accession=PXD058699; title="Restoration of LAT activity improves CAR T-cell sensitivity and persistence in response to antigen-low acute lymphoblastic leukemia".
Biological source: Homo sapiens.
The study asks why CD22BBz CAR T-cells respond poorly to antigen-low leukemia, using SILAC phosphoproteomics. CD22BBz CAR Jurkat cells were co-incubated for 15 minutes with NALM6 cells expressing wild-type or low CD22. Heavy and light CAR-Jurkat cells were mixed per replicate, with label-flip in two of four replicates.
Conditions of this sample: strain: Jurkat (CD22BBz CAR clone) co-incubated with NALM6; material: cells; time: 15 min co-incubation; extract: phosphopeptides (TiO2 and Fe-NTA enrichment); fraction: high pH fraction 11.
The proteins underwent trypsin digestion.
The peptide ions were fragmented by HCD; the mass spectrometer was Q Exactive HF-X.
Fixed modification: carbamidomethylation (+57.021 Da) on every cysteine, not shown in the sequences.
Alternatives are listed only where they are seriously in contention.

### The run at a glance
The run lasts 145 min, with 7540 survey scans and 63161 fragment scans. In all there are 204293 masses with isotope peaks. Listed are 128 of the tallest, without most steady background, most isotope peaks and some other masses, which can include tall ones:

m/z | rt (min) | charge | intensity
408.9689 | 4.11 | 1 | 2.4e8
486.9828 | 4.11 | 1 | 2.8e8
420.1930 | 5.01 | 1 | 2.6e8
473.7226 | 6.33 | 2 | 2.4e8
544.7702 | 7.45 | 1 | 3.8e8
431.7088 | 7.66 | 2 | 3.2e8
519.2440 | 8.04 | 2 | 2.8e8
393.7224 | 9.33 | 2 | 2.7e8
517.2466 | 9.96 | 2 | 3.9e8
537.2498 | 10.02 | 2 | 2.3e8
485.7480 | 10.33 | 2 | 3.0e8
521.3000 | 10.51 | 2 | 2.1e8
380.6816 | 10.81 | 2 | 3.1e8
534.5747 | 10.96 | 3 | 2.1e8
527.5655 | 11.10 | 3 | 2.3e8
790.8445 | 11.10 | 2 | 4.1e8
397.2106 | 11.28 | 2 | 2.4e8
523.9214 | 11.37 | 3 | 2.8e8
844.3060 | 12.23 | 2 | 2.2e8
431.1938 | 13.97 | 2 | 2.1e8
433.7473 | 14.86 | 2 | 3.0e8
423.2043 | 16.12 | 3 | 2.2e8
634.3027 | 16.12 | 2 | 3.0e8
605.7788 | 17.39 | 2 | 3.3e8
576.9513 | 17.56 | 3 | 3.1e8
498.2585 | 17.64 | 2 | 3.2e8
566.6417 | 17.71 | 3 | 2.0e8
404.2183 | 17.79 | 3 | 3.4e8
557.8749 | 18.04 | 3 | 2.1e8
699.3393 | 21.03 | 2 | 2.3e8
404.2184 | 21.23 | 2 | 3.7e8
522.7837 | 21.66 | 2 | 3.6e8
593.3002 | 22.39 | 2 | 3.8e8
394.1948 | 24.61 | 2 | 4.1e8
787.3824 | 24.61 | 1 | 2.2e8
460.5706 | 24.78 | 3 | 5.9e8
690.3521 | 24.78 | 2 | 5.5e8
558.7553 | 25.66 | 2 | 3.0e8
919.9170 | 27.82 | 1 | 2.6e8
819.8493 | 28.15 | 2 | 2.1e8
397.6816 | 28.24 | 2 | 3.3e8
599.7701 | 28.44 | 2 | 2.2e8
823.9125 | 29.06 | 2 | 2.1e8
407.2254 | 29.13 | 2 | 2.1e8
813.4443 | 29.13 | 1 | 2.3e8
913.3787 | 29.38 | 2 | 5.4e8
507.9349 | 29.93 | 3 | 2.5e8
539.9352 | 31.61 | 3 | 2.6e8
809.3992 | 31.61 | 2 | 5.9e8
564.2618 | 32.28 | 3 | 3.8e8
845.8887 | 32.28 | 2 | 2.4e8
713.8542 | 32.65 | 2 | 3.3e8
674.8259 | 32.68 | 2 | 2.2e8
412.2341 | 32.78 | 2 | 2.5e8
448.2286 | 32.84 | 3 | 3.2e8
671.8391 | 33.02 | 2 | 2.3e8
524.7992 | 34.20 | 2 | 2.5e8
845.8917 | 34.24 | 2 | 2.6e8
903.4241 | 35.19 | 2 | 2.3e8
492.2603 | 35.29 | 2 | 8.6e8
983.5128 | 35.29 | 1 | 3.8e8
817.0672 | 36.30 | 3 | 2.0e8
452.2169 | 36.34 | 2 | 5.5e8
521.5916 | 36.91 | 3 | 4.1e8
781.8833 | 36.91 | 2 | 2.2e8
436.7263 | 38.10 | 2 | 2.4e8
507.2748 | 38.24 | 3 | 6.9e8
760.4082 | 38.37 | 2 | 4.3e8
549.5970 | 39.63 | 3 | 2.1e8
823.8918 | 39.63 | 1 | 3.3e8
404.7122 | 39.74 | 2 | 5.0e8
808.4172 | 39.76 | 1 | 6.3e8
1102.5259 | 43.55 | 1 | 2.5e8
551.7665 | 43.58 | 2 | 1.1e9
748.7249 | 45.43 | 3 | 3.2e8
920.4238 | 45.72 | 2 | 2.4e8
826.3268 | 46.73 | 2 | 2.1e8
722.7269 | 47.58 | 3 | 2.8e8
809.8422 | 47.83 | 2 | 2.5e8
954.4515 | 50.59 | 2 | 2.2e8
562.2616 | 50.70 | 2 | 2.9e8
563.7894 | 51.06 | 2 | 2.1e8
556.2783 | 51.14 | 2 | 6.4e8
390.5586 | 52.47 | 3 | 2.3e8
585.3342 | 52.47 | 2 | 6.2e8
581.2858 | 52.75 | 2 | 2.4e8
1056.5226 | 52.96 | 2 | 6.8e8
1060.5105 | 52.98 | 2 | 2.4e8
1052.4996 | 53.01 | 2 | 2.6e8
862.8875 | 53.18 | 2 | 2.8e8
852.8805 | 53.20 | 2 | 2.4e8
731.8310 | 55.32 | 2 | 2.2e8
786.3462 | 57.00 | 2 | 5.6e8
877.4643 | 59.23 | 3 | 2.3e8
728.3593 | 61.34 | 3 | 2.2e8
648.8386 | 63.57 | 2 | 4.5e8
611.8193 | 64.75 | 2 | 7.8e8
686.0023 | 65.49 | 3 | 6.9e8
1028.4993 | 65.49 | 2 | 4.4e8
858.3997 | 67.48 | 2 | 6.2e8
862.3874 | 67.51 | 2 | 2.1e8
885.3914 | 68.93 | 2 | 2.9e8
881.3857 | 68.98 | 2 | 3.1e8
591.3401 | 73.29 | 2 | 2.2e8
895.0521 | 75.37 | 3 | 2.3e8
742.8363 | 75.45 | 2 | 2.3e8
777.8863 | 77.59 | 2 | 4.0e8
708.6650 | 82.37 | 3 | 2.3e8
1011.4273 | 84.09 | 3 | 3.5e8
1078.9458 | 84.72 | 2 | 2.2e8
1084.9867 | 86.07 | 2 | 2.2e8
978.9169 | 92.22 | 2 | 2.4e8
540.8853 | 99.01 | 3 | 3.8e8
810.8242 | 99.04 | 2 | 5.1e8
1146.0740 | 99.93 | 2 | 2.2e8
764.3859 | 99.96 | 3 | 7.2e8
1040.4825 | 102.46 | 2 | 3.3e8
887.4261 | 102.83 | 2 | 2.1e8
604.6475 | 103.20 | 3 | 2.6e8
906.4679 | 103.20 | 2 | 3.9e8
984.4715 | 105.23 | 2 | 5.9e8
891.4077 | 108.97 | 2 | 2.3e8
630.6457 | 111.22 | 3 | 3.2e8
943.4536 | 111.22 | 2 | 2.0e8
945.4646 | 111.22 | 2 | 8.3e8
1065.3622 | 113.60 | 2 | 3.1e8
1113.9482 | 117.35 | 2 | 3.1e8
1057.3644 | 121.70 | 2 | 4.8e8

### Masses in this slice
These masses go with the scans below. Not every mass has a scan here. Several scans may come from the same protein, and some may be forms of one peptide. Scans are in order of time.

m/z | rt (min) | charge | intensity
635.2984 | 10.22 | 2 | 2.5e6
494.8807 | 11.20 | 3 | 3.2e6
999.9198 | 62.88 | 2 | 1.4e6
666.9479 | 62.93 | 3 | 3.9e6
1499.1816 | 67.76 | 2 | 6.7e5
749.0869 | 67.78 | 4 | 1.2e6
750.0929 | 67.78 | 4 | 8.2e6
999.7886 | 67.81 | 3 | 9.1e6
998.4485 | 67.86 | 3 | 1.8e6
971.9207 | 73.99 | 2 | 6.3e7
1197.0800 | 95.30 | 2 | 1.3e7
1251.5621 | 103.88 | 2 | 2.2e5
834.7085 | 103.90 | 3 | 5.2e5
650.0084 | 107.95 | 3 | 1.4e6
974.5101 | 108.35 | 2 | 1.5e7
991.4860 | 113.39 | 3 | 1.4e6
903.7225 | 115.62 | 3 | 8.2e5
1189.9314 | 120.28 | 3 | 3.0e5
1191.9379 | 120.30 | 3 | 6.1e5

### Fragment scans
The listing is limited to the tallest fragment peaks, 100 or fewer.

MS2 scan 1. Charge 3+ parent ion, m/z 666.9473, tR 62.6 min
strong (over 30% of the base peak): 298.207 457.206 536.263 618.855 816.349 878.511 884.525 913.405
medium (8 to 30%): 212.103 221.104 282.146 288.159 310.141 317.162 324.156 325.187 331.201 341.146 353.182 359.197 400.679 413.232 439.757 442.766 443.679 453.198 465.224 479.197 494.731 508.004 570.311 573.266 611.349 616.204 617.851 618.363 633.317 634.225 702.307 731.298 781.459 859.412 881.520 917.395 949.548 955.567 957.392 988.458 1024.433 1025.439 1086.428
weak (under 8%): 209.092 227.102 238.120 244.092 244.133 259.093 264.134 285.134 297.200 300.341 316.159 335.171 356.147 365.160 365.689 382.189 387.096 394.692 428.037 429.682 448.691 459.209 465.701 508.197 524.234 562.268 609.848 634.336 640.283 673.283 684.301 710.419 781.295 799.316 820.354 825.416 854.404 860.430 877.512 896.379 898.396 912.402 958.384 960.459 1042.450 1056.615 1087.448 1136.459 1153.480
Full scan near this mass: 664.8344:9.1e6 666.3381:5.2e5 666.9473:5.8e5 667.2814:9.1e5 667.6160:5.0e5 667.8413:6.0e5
Peptide: APFHT(+79.97)PPEEPNECDFK(+4.03) (firm, 99%)
Fragment ions:
298.207: y2+
413.232: y3+
573.266: y4+
702.307: y5+
816.349: y6+
913.405: y7+
457.206: y7++
1042.450: y8+
731.298: b6+
957.392: b8+
479.197: b8++
1086.428: b9+
684.301: y5-H2O+
799.316: y6-NH3+
896.379: y7-NH3+
448.691: y7-NH3++
1024.433: y8-H2O+
1153.480: y9-H2O+
536.263: b5-H3PO4+
633.317: b6-H3PO4+
317.162: b6-H3PO4++
365.689: b7-H3PO4++
859.412: b8-H3PO4+
988.458: b9-H3PO4+
494.731: b9-H3PO4++
324.156: PPE internal
341.146: EPN internal
356.147: PEE internal
382.189: PFH internal
453.198: PPEE internal
616.204: PNECD internal
1025.439: y8-H2O+ isotope

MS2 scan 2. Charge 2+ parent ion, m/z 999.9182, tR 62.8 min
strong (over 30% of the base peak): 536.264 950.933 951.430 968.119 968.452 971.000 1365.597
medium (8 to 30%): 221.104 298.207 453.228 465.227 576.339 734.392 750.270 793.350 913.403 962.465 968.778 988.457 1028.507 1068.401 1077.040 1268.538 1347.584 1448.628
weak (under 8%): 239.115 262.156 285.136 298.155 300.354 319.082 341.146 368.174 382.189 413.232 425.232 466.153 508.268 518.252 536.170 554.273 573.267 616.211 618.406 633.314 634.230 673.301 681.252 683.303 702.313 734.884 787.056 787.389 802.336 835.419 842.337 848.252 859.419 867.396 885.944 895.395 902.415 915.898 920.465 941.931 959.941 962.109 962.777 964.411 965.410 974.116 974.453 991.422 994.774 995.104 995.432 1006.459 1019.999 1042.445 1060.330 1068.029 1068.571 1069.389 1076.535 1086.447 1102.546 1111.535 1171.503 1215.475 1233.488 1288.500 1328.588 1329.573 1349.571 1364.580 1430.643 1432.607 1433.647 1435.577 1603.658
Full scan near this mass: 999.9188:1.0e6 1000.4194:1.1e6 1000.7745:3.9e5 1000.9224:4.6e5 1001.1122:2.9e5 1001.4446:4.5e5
Same neutral mass as scan 1, in a different charge state and at about the same time. Shared peaks include that scan's b9+, y2+, y3+, y4+, y5+, y7+ and y8+.
Peptide: APFHT(+79.97)PPEEPNECDFK(+4.03) (firm, 99%)
Fragment ions:
298.207: y2+
413.232: y3+
573.267: y4+
702.313: y5+
913.403: y7+
1042.445: y8+
1171.503: y9+
1268.538: y10+
1365.597: y11+
683.303: y11++
842.337: y13++
964.411: y15++
453.228: b4+
634.230: b5+
1086.447: b9+
895.395: y7-H2O+
1347.584: y11-H2O+
1448.628: y12-H3PO4+
793.350: y13-H3PO4++
298.155: b3-H2O+
536.264: b5-H3PO4+
633.314: b6-H3PO4+
859.419: b8-H3PO4+
988.457: b9-H3PO4+
1068.401: b9-H2O+
1328.588: b12-H3PO4+
1603.658: b14-H3PO4+
802.336: b14-H3PO4++
425.232: a4+
950.933: precursor-H3PO4++
991.422: precursor-NH3++
285.136: FH internal
319.082: HT(+79.97) internal
341.146: EPN internal
382.189: PFH internal
466.153: FHT(+79.97) internal
951.430: precursor-H3PO4++ isotope

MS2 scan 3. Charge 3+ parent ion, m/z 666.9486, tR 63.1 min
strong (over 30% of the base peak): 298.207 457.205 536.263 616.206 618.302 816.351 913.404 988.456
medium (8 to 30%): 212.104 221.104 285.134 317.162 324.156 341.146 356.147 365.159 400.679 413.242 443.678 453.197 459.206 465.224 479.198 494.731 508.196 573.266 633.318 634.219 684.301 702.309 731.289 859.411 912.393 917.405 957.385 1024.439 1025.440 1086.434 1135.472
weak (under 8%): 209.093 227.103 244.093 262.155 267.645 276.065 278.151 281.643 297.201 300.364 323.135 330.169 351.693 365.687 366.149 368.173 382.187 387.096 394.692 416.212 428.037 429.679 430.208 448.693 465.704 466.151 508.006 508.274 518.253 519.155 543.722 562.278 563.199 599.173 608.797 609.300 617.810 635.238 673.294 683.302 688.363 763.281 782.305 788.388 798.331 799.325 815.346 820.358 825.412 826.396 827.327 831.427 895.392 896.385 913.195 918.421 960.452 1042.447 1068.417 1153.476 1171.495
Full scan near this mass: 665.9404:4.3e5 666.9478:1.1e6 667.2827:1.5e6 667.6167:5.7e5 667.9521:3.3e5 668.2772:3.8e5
The same neutral mass as scan 2, at another charge and at about the same time. The peaks in common include that scan's b9+, y2+, y4+, y5+, y7+, y8+, y9+ and y11++.
Peptide: APFHT(+79.97)PPEEPNECDFK(+4.03) (firm, 99%)
Fragment ions:
298.207: y2+
573.266: y4+
702.309: y5+
816.351: y6+
913.404: y7+
457.205: y7++
1042.447: y8+
1171.495: y9+
683.302: y11++
731.289: b6+
366.149: b6++
957.385: b8+
479.198: b8++
1086.434: b9+
543.722: b9++
684.301: y5-H2O+
799.325: y6-NH3+
895.392: y7-H2O+
896.385: y7-NH3+
448.693: y7-NH3++
1024.439: y8-H2O+
1153.476: y9-H2O+
536.263: b5-H3PO4+
633.318: b6-H3PO4+
317.162: b6-H3PO4++
365.687: b7-H3PO4++
859.411: b8-H3PO4+
430.208: b8-H3PO4++
988.456: b9-H3PO4+
1068.417: b9-H2O+
494.731: b9-H3PO4++
209.093: PE-H2O internal
212.104: PN internal
227.103: PE internal
244.093: NE internal
276.065: CD internal
285.134: FH internal
323.135: EPN-H2O internal
324.156: PPE internal
341.146: EPN internal
356.147: PEE internal
382.187: PFH internal
453.197: PPEE internal
466.151: FHT(+79.97) internal
519.155: NECD internal
563.199: PFHT(+79.97) internal
616.206: PNECD internal
1025.440: y8-H2O+ isotope

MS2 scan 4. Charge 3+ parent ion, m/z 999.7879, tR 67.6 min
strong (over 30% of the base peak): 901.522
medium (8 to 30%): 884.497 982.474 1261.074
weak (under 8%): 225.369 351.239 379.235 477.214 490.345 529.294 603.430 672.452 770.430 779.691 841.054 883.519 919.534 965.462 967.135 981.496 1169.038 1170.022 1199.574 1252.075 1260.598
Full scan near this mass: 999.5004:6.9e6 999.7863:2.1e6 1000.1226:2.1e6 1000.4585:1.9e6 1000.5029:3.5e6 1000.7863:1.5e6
Peptide: IS(+79.97)PVPSPESAYTAETTSPHPSHDGSSFK(+4.03) (tentative, 60%)
Fragment ions:
529.294: y5+
965.462: y9+
1199.574: y11+
1169.038: y22++
1261.074: y24++
477.214: b4+
1252.075: y24-H2O++
379.235: b4-H3PO4+
967.135: precursor-H3PO4+++

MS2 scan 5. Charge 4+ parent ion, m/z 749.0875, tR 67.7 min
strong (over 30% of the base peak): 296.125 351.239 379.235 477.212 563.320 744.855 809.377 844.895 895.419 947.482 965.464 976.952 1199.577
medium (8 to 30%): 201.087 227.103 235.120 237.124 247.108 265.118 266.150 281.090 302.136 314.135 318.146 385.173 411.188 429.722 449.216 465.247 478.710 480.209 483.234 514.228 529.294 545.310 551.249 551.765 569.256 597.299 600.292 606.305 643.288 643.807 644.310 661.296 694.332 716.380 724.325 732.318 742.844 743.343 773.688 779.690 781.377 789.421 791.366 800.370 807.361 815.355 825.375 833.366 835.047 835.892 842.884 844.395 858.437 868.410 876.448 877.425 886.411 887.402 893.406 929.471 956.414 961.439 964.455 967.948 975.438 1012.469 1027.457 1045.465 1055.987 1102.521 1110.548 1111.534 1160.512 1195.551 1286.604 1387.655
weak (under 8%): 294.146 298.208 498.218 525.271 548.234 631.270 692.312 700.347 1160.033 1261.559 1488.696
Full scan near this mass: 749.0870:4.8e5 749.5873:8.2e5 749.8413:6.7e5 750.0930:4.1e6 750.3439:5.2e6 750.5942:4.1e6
Peptide: IS(+79.97)PVPSPESAYTAETTSPHPSHDGSSFK (firm, 99%)
Fragment ions:
525.271: y5+
961.439: y9+
1195.551: y11+
742.844: y14++
807.361: y15++
842.884: y16++
893.406: y17++
281.090: b2+
477.212: b4+
661.296: b6+
1045.465: b10+
379.235: b4-H3PO4+
563.320: b6-H3PO4+
643.288: b6-H2O+
789.421: b8-H3PO4+
876.448: b9-H3PO4+
956.414: b9-H2O+
947.482: b10-H3PO4+
1027.457: b10-H2O+
1110.548: b11-H3PO4+
449.216: a4+
296.125: SPE-H2O internal
302.136: TAE internal
314.135: SPE internal
385.173: PESA internal
411.188: PSPE internal
498.218: PSPES internal
548.234: PESAY internal
569.256: PSPESA internal
743.343: y14++ isotope

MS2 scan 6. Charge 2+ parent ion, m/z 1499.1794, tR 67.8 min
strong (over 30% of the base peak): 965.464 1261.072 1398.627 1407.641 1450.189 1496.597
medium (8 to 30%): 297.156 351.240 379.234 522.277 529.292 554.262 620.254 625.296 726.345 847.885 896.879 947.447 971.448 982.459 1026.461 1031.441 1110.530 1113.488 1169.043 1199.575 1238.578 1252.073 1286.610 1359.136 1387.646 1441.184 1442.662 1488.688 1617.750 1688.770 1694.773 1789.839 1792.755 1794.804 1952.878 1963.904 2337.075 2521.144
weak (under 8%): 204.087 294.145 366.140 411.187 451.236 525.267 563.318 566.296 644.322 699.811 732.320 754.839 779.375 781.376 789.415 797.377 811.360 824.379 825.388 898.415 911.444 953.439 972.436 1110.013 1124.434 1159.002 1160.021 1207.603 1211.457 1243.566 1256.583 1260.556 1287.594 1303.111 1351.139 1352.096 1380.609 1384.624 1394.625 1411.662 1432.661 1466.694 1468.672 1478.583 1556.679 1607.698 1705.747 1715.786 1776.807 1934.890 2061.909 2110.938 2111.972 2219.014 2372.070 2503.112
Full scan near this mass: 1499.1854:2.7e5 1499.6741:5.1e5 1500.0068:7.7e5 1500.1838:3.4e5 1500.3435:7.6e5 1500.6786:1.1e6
Compared with scan 5, the neutral mass is about 4.02 Da heavier. Shifted by that mass: that scan's y5+ to 529.292, y9+ to 965.464, y11+ to 1199.575.
Peptide: IS(+79.97)PVPSPESAYTAETTSPHPSHDGSSFK(+4.03) (firm, 98%)
Fragment ions:
529.292: y5+
644.322: y6+
781.376: y7+
965.464: y9+
1199.575: y11+
1286.610: y12+
1387.646: y13+
1488.688: y14+
1617.750: y15+
1688.770: y16+
1789.839: y17+
1952.878: y18+
2110.938: y20+
2337.075: y22+
1169.043: y22++
2521.144: y24+
1261.072: y24++
1359.136: y26++
1442.662: y27++
1380.609: b13+
947.447: y9-H2O+
1160.021: y22-H2O++
2503.112: y24-H2O+
1252.073: y24-H2O++
379.234: b4-H3PO4+
563.318: b6-H3PO4+
789.415: b8-H3PO4+
1110.530: b11-H3PO4+
1411.662: b14-H3PO4+
1934.890: b19-H3PO4+
2111.972: b20-H2O+
1450.189: precursor-H3PO4++
411.187: PSPE internal

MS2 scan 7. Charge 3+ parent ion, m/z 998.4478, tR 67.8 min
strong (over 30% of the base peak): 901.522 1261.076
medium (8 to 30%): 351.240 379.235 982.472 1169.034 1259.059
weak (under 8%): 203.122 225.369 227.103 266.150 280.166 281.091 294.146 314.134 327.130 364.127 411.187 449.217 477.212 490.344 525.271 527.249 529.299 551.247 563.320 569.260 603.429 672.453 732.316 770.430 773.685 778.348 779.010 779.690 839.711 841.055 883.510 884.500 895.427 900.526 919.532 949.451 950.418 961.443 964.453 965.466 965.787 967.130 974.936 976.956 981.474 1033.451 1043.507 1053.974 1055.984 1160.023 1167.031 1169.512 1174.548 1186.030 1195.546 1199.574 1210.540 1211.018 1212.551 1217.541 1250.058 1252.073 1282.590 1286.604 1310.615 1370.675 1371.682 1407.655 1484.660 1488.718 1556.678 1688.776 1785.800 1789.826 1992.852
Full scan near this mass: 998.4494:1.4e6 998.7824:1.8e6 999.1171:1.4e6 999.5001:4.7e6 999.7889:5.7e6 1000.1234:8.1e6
Same neutral mass as scan 5, in a different charge state and at about the same time. The peaks in common include scan 5's b2+, b4+, y5+, y9+ and y11+.
Peptide: IS(+79.97)PVPSPESAYTAETTSPHPSHDGSSFK (good, 90%)
Fragment ions:
525.271: y5+
961.443: y9+
1195.546: y11+
1282.590: y12+
1484.660: y14+
1785.800: y17+
974.936: y18++
1053.974: y20++
1167.031: y22++
1210.540: y23++
1259.059: y24++
281.091: b2+
477.212: b4+
1250.058: y24-H2O++
280.166: b3-H3PO4+
379.235: b4-H3PO4+
563.320: b6-H3PO4+
1186.030: b23-H3PO4++
449.217: a4+
965.787: precursor-H3PO4+++

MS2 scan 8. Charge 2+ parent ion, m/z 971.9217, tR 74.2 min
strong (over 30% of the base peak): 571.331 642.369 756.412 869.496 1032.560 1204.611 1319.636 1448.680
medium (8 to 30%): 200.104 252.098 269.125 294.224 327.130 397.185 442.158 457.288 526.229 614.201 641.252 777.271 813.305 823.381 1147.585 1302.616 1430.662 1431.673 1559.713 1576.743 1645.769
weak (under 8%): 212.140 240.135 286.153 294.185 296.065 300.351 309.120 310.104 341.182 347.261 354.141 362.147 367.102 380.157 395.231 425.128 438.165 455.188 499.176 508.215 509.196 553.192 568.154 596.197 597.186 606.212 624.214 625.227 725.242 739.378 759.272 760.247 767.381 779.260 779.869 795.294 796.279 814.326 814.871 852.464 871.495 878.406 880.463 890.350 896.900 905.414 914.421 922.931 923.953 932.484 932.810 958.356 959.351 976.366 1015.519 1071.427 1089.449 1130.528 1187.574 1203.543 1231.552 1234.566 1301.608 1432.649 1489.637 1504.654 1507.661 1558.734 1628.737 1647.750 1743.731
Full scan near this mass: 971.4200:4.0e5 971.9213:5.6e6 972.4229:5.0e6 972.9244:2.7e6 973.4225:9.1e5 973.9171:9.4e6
Peptide: AQS(+79.97)QEDGDYINANYIR(+6.02) (firm, 99%)
Fragment ions:
294.224: y2+
457.288: y3+
571.331: y4+
642.369: y5+
756.412: y6+
869.496: y7+
1032.560: y8+
1147.585: y9+
1204.611: y10+
1319.636: y11+
1448.680: y12+
1576.743: y13+
1743.731: y14+
200.104: b2+
367.102: b3+
739.378: y6-NH3+
852.464: y7-NH3+
1187.574: y10-NH3+
1302.616: y11-NH3+
1430.662: y12-H2O+
1558.734: y13-H2O+
1559.713: y13-NH3+
779.869: y13-H2O++
1645.769: y14-H3PO4+
823.381: y14-H3PO4++
269.125: b3-H3PO4+
397.185: b4-H3PO4+
526.229: b5-H3PO4+
641.252: b6-H3PO4+
813.305: b8-H3PO4+
976.366: b9-H3PO4+
1089.449: b10-H3PO4+
922.931: precursor-H3PO4++
296.065: QS(+79.97) internal
1431.673: y12-H2O+ isotope

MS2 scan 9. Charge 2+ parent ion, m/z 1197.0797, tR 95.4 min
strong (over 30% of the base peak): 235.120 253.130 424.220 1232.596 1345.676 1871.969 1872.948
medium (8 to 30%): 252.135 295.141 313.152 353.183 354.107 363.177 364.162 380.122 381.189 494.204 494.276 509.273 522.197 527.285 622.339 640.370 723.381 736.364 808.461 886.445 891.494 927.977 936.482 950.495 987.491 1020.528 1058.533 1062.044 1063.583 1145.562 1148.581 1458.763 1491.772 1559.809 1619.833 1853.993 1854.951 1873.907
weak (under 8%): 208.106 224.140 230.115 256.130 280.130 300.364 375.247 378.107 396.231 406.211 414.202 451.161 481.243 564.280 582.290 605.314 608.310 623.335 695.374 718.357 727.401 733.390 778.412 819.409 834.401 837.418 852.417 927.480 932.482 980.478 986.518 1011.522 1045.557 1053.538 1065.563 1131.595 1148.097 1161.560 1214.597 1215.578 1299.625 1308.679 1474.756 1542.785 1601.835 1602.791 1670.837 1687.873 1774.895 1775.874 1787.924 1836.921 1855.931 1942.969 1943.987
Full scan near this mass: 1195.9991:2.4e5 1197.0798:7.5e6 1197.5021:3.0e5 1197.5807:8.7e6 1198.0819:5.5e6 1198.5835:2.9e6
Peptide: TAT(+79.97)PAPSQTLISSATYTQIQPH (good, 95%)
Fragment ions:
253.130: y2+
381.189: y3+
494.276: y4+
622.339: y5+
723.381: y6+
886.445: y7+
987.491: y8+
1058.533: y9+
1145.562: y10+
1232.596: y11+
1345.676: y12+
1458.763: y13+
1559.809: y14+
1687.873: y15+
1774.895: y16+
1871.969: y17+
936.482: y17++
1020.528: y19++
354.107: b3+
451.161: b4+
522.197: b5+
1161.560: b11+
235.120: y2-H2O+
363.177: y3-H2O+
364.162: y3-NH3+
1215.578: y11-NH3+
1542.785: y14-NH3+
1670.837: y15-NH3+
927.480: y17-H2O++
927.977: y17-NH3++
1011.522: y19-H2O++
1062.044: y20-H3PO4++
256.130: b3-H3PO4+
353.183: b4-H3PO4+
424.220: b5-H3PO4+
608.310: b7-H3PO4+
736.364: b8-H3PO4+
837.418: b9-H3PO4+
950.495: b10-H3PO4+
1063.583: b11-H3PO4+
1308.679: b14-H3PO4+
494.204: a5+
1148.097: precursor-H3PO4++
230.115: QT internal
295.141: PSQ-H2O internal
313.152: PSQ internal
414.202: PSQT internal
481.243: PAPSQ internal
527.285: PSQTL internal
582.290: PAPSQT internal
640.370: PSQTLI internal

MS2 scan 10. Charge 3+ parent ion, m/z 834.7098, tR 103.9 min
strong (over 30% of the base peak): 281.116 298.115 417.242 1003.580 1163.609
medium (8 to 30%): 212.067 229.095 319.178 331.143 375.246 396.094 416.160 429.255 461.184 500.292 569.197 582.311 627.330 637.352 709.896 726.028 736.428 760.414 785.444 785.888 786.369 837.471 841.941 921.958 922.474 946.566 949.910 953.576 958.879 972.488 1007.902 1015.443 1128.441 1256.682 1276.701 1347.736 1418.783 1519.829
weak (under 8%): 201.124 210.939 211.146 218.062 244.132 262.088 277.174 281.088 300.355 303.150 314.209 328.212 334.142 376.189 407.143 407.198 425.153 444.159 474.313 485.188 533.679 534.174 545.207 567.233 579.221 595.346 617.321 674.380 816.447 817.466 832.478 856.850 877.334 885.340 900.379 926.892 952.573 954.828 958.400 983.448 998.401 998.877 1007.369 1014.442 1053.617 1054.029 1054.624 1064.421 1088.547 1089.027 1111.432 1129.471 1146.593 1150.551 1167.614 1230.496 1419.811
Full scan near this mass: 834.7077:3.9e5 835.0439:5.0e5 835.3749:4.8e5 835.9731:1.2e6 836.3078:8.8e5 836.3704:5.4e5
Peptide: NNS(+79.97)YTCYTAAICGLPVHATFR(+6.02) (firm, 99%)
Fragment ions:
328.212: y2+
429.255: y3+
500.292: y4+
637.352: y5+
319.178: y5++
736.428: y6+
417.242: y7++
946.566: y8+
1003.580: y9+
1163.609: y10+
582.311: y10++
1276.701: y11+
1347.736: y12+
674.380: y12++
1418.783: y13+
709.896: y13++
1519.829: y14+
760.414: y14++
841.941: y15++
921.958: y16++
972.488: y17++
1054.029: y18++
229.095: b2+
396.094: b3+
816.447: y7-NH3+
1146.593: y10-NH3+
1088.547: y19-H3PO4++
212.067: b2-NH3+
298.115: b3-H3PO4+
461.184: b4-H3PO4+
885.340: b7-H3PO4+
1128.441: b10-H3PO4+
211.146: LP internal
218.062: CG internal
244.132: TAA internal
262.088: TC internal
331.143: ICG internal
407.143: YTC-H2O internal
407.198: YTAA internal
425.153: YTC internal

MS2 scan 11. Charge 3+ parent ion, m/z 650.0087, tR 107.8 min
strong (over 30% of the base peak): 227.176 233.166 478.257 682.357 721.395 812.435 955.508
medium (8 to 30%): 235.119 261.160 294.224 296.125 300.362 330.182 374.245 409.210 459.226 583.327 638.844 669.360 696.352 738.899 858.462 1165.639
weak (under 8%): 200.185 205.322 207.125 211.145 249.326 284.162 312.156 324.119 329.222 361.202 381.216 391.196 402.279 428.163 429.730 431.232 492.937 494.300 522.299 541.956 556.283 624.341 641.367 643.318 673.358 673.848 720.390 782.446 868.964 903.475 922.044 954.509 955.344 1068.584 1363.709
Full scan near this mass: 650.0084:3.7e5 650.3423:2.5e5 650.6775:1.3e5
Peptide: LLFIS(+79.97)EPIPHPSNELR(+6.02) (firm, 99%)
Fragment ions:
294.224: y2+
624.341: y5+
721.395: y6+
361.202: y6++
858.462: y7+
429.730: y7++
955.508: y8+
478.257: y8++
1068.584: y9+
1165.639: y10+
583.327: y10++
227.176: b2+
374.245: b3+
638.844: y11-H2O++
1363.709: y12-H3PO4+
682.357: y12-H3PO4++
738.899: y13-H3PO4++
812.435: y14-H3PO4++
782.446: b7-H3PO4+
207.125: PH-CO internal
211.145: PI internal
233.166: LF-CO internal
235.119: PH internal
261.160: LF internal

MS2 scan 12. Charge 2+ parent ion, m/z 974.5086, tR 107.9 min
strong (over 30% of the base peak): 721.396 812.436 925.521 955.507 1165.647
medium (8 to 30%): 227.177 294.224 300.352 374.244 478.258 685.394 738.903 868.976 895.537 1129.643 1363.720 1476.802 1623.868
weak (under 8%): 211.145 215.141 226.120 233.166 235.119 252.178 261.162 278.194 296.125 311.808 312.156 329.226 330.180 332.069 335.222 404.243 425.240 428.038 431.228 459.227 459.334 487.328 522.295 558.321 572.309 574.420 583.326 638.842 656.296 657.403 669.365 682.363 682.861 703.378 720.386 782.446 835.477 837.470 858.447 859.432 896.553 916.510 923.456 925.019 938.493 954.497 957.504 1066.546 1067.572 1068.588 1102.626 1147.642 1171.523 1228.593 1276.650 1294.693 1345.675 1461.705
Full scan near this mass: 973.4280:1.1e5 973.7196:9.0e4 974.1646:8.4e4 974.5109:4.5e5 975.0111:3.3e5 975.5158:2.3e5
Same neutral mass as scan 11, at another charge and at about the same time. Shared peaks include scan 11's y2+, y6+, y7+, y8+, y8++, y9+, y10+ and y10++.
Peptide: LLFIS(+79.97)EPIPHPSNELR(+6.02) (firm, 99%)
Fragment ions:
294.224: y2+
721.396: y6+
858.447: y7+
955.507: y8+
478.258: y8++
1068.588: y9+
1165.647: y10+
583.326: y10++
1294.693: y11+
1461.705: y12+
227.177: b2+
374.244: b3+
487.328: b4+
703.378: y6-H2O+
938.493: y8-NH3+
1147.642: y10-H2O+
638.842: y11-H2O++
1363.720: y12-H3PO4+
682.363: y12-H3PO4++
1476.802: y13-H3PO4+
738.903: y13-H3PO4++
1623.868: y14-H3PO4+
812.436: y14-H3PO4++
868.976: y15-H3PO4++
685.394: b6-H3PO4+
782.446: b7-H3PO4+
895.537: b8-H3PO4+
1129.643: b10-H3PO4+
459.334: a4+
925.521: precursor-H3PO4++
211.145: PI internal
233.166: LF-CO internal
235.119: PH internal
261.162: LF internal
682.861: y12-H3PO4++ isotope

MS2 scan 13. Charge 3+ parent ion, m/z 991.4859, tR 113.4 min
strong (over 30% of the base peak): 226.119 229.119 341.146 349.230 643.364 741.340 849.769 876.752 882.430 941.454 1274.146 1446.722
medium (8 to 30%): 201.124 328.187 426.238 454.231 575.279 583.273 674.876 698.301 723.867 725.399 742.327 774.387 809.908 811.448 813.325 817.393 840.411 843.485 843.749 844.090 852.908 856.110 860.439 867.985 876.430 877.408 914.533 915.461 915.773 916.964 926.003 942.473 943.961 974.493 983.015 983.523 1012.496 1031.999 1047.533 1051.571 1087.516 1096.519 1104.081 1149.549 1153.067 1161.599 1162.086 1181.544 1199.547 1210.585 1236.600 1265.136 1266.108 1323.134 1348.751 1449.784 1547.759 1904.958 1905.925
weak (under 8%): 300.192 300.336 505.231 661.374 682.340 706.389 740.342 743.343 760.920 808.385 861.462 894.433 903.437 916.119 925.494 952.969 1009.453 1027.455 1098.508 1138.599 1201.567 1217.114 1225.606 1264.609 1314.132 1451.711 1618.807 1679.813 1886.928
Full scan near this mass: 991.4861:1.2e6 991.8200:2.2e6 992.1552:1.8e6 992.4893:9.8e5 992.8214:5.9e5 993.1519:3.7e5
Peptide: IDVPQDLEDDLTATPLSHATVPQS(+79.97)PAR(+6.02) (firm, 99%)
Fragment ions:
349.230: y3+
741.340: y6+
840.411: y7+
941.454: y8+
1012.496: y9+
1149.549: y10+
575.279: y10++
1236.600: y11+
1446.722: y13+
723.867: y13++
1547.759: y14+
774.387: y14++
1618.807: y15+
809.908: y15++
860.439: y16++
916.964: y17++
974.493: y18++
1031.999: y19++
1096.519: y20++
1153.067: y21++
1210.585: y22++
1323.134: y24++
882.430: y24+++
229.119: b2+
328.187: b3+
643.364: y6-H3PO4+
843.485: y8-H3PO4+
1051.571: y10-H3PO4+
1138.599: y11-H3PO4+
1348.751: y13-H3PO4+
674.876: y13-H3PO4++
1449.784: y14-H3PO4+
725.399: y14-H3PO4++
760.920: y15-H3PO4++
811.448: y16-H3PO4++
867.985: y17-H3PO4++
925.494: y18-H3PO4++
983.015: y19-H3PO4++
1047.533: y20-H3PO4++
1087.516: y20-H2O++
1104.081: y21-H3PO4++
1161.599: y22-H3PO4++
1201.567: y22-H2O++
1225.606: y23-H3PO4++
1266.108: y23-NH3++
1274.146: y24-H3PO4++
1314.132: y24-H2O++
201.124: a2+
300.192: a3+
226.119: PQ internal
341.146: PQD internal
426.238: TVPQ internal
454.231: PQDL internal
583.273: PQDLE internal
698.301: PQDLED internal
926.003: y18-H3PO4++ isotope
983.523: y19-H3PO4++ isotope

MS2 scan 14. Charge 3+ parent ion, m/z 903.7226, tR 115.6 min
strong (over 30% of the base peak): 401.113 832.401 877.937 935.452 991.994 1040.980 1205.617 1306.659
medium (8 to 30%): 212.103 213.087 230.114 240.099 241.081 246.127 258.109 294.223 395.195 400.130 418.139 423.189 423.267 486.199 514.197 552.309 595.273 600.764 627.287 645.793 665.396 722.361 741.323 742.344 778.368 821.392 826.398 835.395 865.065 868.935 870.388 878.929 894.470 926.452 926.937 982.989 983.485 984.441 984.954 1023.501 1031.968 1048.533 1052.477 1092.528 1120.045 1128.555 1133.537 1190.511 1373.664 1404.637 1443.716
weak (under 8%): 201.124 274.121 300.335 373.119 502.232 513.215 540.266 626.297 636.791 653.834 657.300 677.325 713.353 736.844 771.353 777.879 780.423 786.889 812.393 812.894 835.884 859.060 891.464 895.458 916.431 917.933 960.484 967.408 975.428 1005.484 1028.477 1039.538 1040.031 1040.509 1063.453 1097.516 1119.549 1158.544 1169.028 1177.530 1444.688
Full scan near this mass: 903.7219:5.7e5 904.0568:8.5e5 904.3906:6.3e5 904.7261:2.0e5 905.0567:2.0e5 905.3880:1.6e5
Peptide: QECILDIS(+79.97)EHTLS(+79.97)ENDLEELR(+6.02) (firm, 99%)
Fragment ions:
294.223: y2+
423.267: y3+
552.309: y4+
665.396: y5+
780.423: y6+
894.470: y7+
1023.501: y8+
1190.511: y9+
1404.637: y11+
771.353: y12++
835.884: y13++
258.109: b2+
418.139: b3+
1005.484: y8-H2O+
1092.528: y9-H3PO4+
1205.617: y10-H3PO4+
1306.659: y11-H3PO4+
653.834: y11-H3PO4++
1443.716: y12-H3PO4+
722.361: y12-H3PO4++
786.889: y13-H3PO4++
870.388: y14-H3PO4++
926.937: y15-H3PO4++
967.408: y15-NH3++
984.441: y16-H3PO4++
1040.980: y17-H3PO4++
1097.516: y18-H3PO4++
1177.530: y19-H3PO4++
240.099: b2-H2O+
241.081: b2-NH3+
400.130: b3-H2O+
401.113: b3-NH3+
513.215: b4-H2O+
514.197: b4-NH3+
626.297: b5-H2O+
627.287: b5-NH3+
741.323: b6-H2O+
230.114: a2+
246.127: CI-CO internal
274.121: CI internal
502.232: CILD internal

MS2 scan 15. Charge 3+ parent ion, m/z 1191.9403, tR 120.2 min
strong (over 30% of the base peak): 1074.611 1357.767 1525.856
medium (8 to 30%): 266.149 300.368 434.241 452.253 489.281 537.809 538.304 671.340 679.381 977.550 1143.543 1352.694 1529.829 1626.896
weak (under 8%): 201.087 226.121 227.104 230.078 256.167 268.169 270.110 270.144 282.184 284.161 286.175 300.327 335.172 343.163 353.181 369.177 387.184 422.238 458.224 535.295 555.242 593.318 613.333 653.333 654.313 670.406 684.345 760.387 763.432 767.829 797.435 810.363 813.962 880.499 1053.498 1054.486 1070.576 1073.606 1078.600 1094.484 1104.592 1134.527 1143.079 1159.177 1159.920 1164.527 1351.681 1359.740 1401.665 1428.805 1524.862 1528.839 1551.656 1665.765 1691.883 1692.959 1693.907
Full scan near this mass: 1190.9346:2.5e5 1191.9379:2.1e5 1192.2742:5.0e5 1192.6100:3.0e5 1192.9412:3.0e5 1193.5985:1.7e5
Peptide: AESVANVNANT(+79.97)PSSELVALTPAPSVPPPTLAMVSR(+6.02) (speculative, 35%); else AESVANVNANTPS(+79.97)SELVALTPAPSVPPPTLAMVSR(+6.02) (speculative, 30%); else AESVANVNANTPSS(+79.97)ELVALTPAPSVPPPTLAMVSR(+6.02) (speculative, 25%)
Fragment ions, assuming the first:
268.169: y2+
880.499: y8+
977.550: y9+
489.281: y9++
1074.611: y10+
537.809: y10++
1357.767: y13+
679.381: y13++
1428.805: y14+
1525.856: y15+
763.432: y15++
1626.896: y16+
813.962: y16++
201.087: b2+
387.184: b4+
458.224: b5+
671.340: b7+
1551.656: b15+
270.110: b3-H2O+
369.177: b4-H2O+
555.242: b6-NH3+
653.333: b7-H2O+
654.313: b7-NH3+
1053.498: b11-H3PO4+
266.149: PAP internal
270.144: TPA internal
284.161: PSV internal
286.175: ALT internal
353.181: PAPS internal
452.253: PAPSV internal

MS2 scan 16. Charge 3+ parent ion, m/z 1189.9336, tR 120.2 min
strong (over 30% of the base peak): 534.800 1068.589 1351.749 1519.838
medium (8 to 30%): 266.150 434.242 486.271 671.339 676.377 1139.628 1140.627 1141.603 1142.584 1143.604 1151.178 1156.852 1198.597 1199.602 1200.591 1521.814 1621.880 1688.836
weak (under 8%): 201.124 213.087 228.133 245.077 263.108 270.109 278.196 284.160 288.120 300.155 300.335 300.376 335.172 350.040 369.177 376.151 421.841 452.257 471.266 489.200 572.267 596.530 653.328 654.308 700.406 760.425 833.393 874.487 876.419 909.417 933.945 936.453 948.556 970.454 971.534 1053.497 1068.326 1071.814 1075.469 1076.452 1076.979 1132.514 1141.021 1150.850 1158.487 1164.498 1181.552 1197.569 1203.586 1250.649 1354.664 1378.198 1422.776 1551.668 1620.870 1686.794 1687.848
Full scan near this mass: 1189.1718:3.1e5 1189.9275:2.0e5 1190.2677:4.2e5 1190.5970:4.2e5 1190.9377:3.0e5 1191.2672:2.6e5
Peptide: AESVANVNANT(+79.97)PSSELVALTPAPSVPPPTLAMVSR (fair, 65%); else AESVANVNANTPS(+79.97)SELVALTPAPSVPPPTLAMVSR (speculative, 15%); else AESVANVNANTPSS(+79.97)ELVALTPAPSVPPPTLAMVSR (speculative, 10%)
Fragment ions, assuming the first:
676.377: y6+
874.487: y8+
971.534: y9+
486.271: y9++
1068.589: y10+
534.800: y10++
1351.749: y13+
1422.776: y14+
1519.838: y15+
760.425: y15++
1620.870: y16+
288.120: b3+
572.267: b6+
671.339: b7+
970.454: b10+
270.109: b3-H2O+
369.177: b4-H2O+
653.328: b7-H2O+
654.308: b7-NH3+
1053.497: b11-H3PO4+
266.150: PAP internal
284.160: PSV internal
1621.880: y16+ isotope

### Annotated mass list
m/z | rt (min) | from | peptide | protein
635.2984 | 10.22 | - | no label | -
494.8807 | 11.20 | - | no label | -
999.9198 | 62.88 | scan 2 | APFHT(+79.97)PPEEPNECDFK(+4.03) | DBF4
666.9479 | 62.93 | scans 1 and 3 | APFHT(+79.97)PPEEPNECDFK(+4.03) | DBF4
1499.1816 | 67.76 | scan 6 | IS(+79.97)PVPSPESAYTAETTSPHPSHDGSSFK(+4.03) | DBF4
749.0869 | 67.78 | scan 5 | IS(+79.97)PVPSPESAYTAETTSPHPSHDGSSFK | DBF4
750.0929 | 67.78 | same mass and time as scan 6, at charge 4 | IS(+79.97)PVPSPESAYTAETTSPHPSHDGSSFK(+4.03) | DBF4
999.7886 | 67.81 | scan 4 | IS(+79.97)PVPSPESAYTAETTSPHPSHDGSSFK(+4.03) (uncertain) | DBF4, if the peptide is right
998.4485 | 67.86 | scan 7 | IS(+79.97)PVPSPESAYTAETTSPHPSHDGSSFK | DBF4
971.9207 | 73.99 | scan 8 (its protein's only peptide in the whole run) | AQS(+79.97)QEDGDYINANYIR(+6.02) | PTPN7 (rests on one peptide)
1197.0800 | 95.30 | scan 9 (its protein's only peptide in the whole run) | TAT(+79.97)PAPSQTLISSATYTQIQPH | PHC1 (rests on one peptide)
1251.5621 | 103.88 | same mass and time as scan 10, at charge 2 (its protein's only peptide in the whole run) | NNS(+79.97)YTCYTAAICGLPVHATFR(+6.02) | SLC20A2 (rests on one peptide)
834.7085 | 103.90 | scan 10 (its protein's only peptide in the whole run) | NNS(+79.97)YTCYTAAICGLPVHATFR(+6.02) | SLC20A2 (rests on one peptide)
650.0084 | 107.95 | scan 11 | LLFIS(+79.97)EPIPHPSNELR(+6.02) | DBF4
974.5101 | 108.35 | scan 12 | LLFIS(+79.97)EPIPHPSNELR(+6.02) | DBF4
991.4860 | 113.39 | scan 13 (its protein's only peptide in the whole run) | IDVPQDLEDDLTATPLSHATVPQS(+79.97)PAR(+6.02) | SNRK (rests on one peptide)
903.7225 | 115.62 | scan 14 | QECILDIS(+79.97)EHTLS(+79.97)ENDLEELR(+6.02) | DBF4
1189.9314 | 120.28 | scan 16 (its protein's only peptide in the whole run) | AESVANVNANT(+79.97)PSSELVALTPAPSVPPPTLAMVSR (site uncertain) | PHC1 (rests on one peptide)
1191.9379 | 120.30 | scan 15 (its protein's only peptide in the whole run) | AESVANVNANT(+79.97)PSSELVALTPAPSVPPPTLAMVSR(+6.02) (site uncertain) | PHC1 (rests on one peptide)

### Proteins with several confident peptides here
- Scans 1, 2, 3, 5, 6, 7, 11, 12 and 14: 4 peptides of Protein DBF4 homolog A (DBF4, Q9UBU7). These scans cover residues 102-129, 409-424, 458-478 and 549-564 of its 674 residues. Scan 4 may belong here too.
- Scans 9, 15 and 16: 2 peptides of Polyhomeotic-like protein 1 (PHC1, P78364). These scans cover residues 356-377 and 683-717 of its 1004 residues.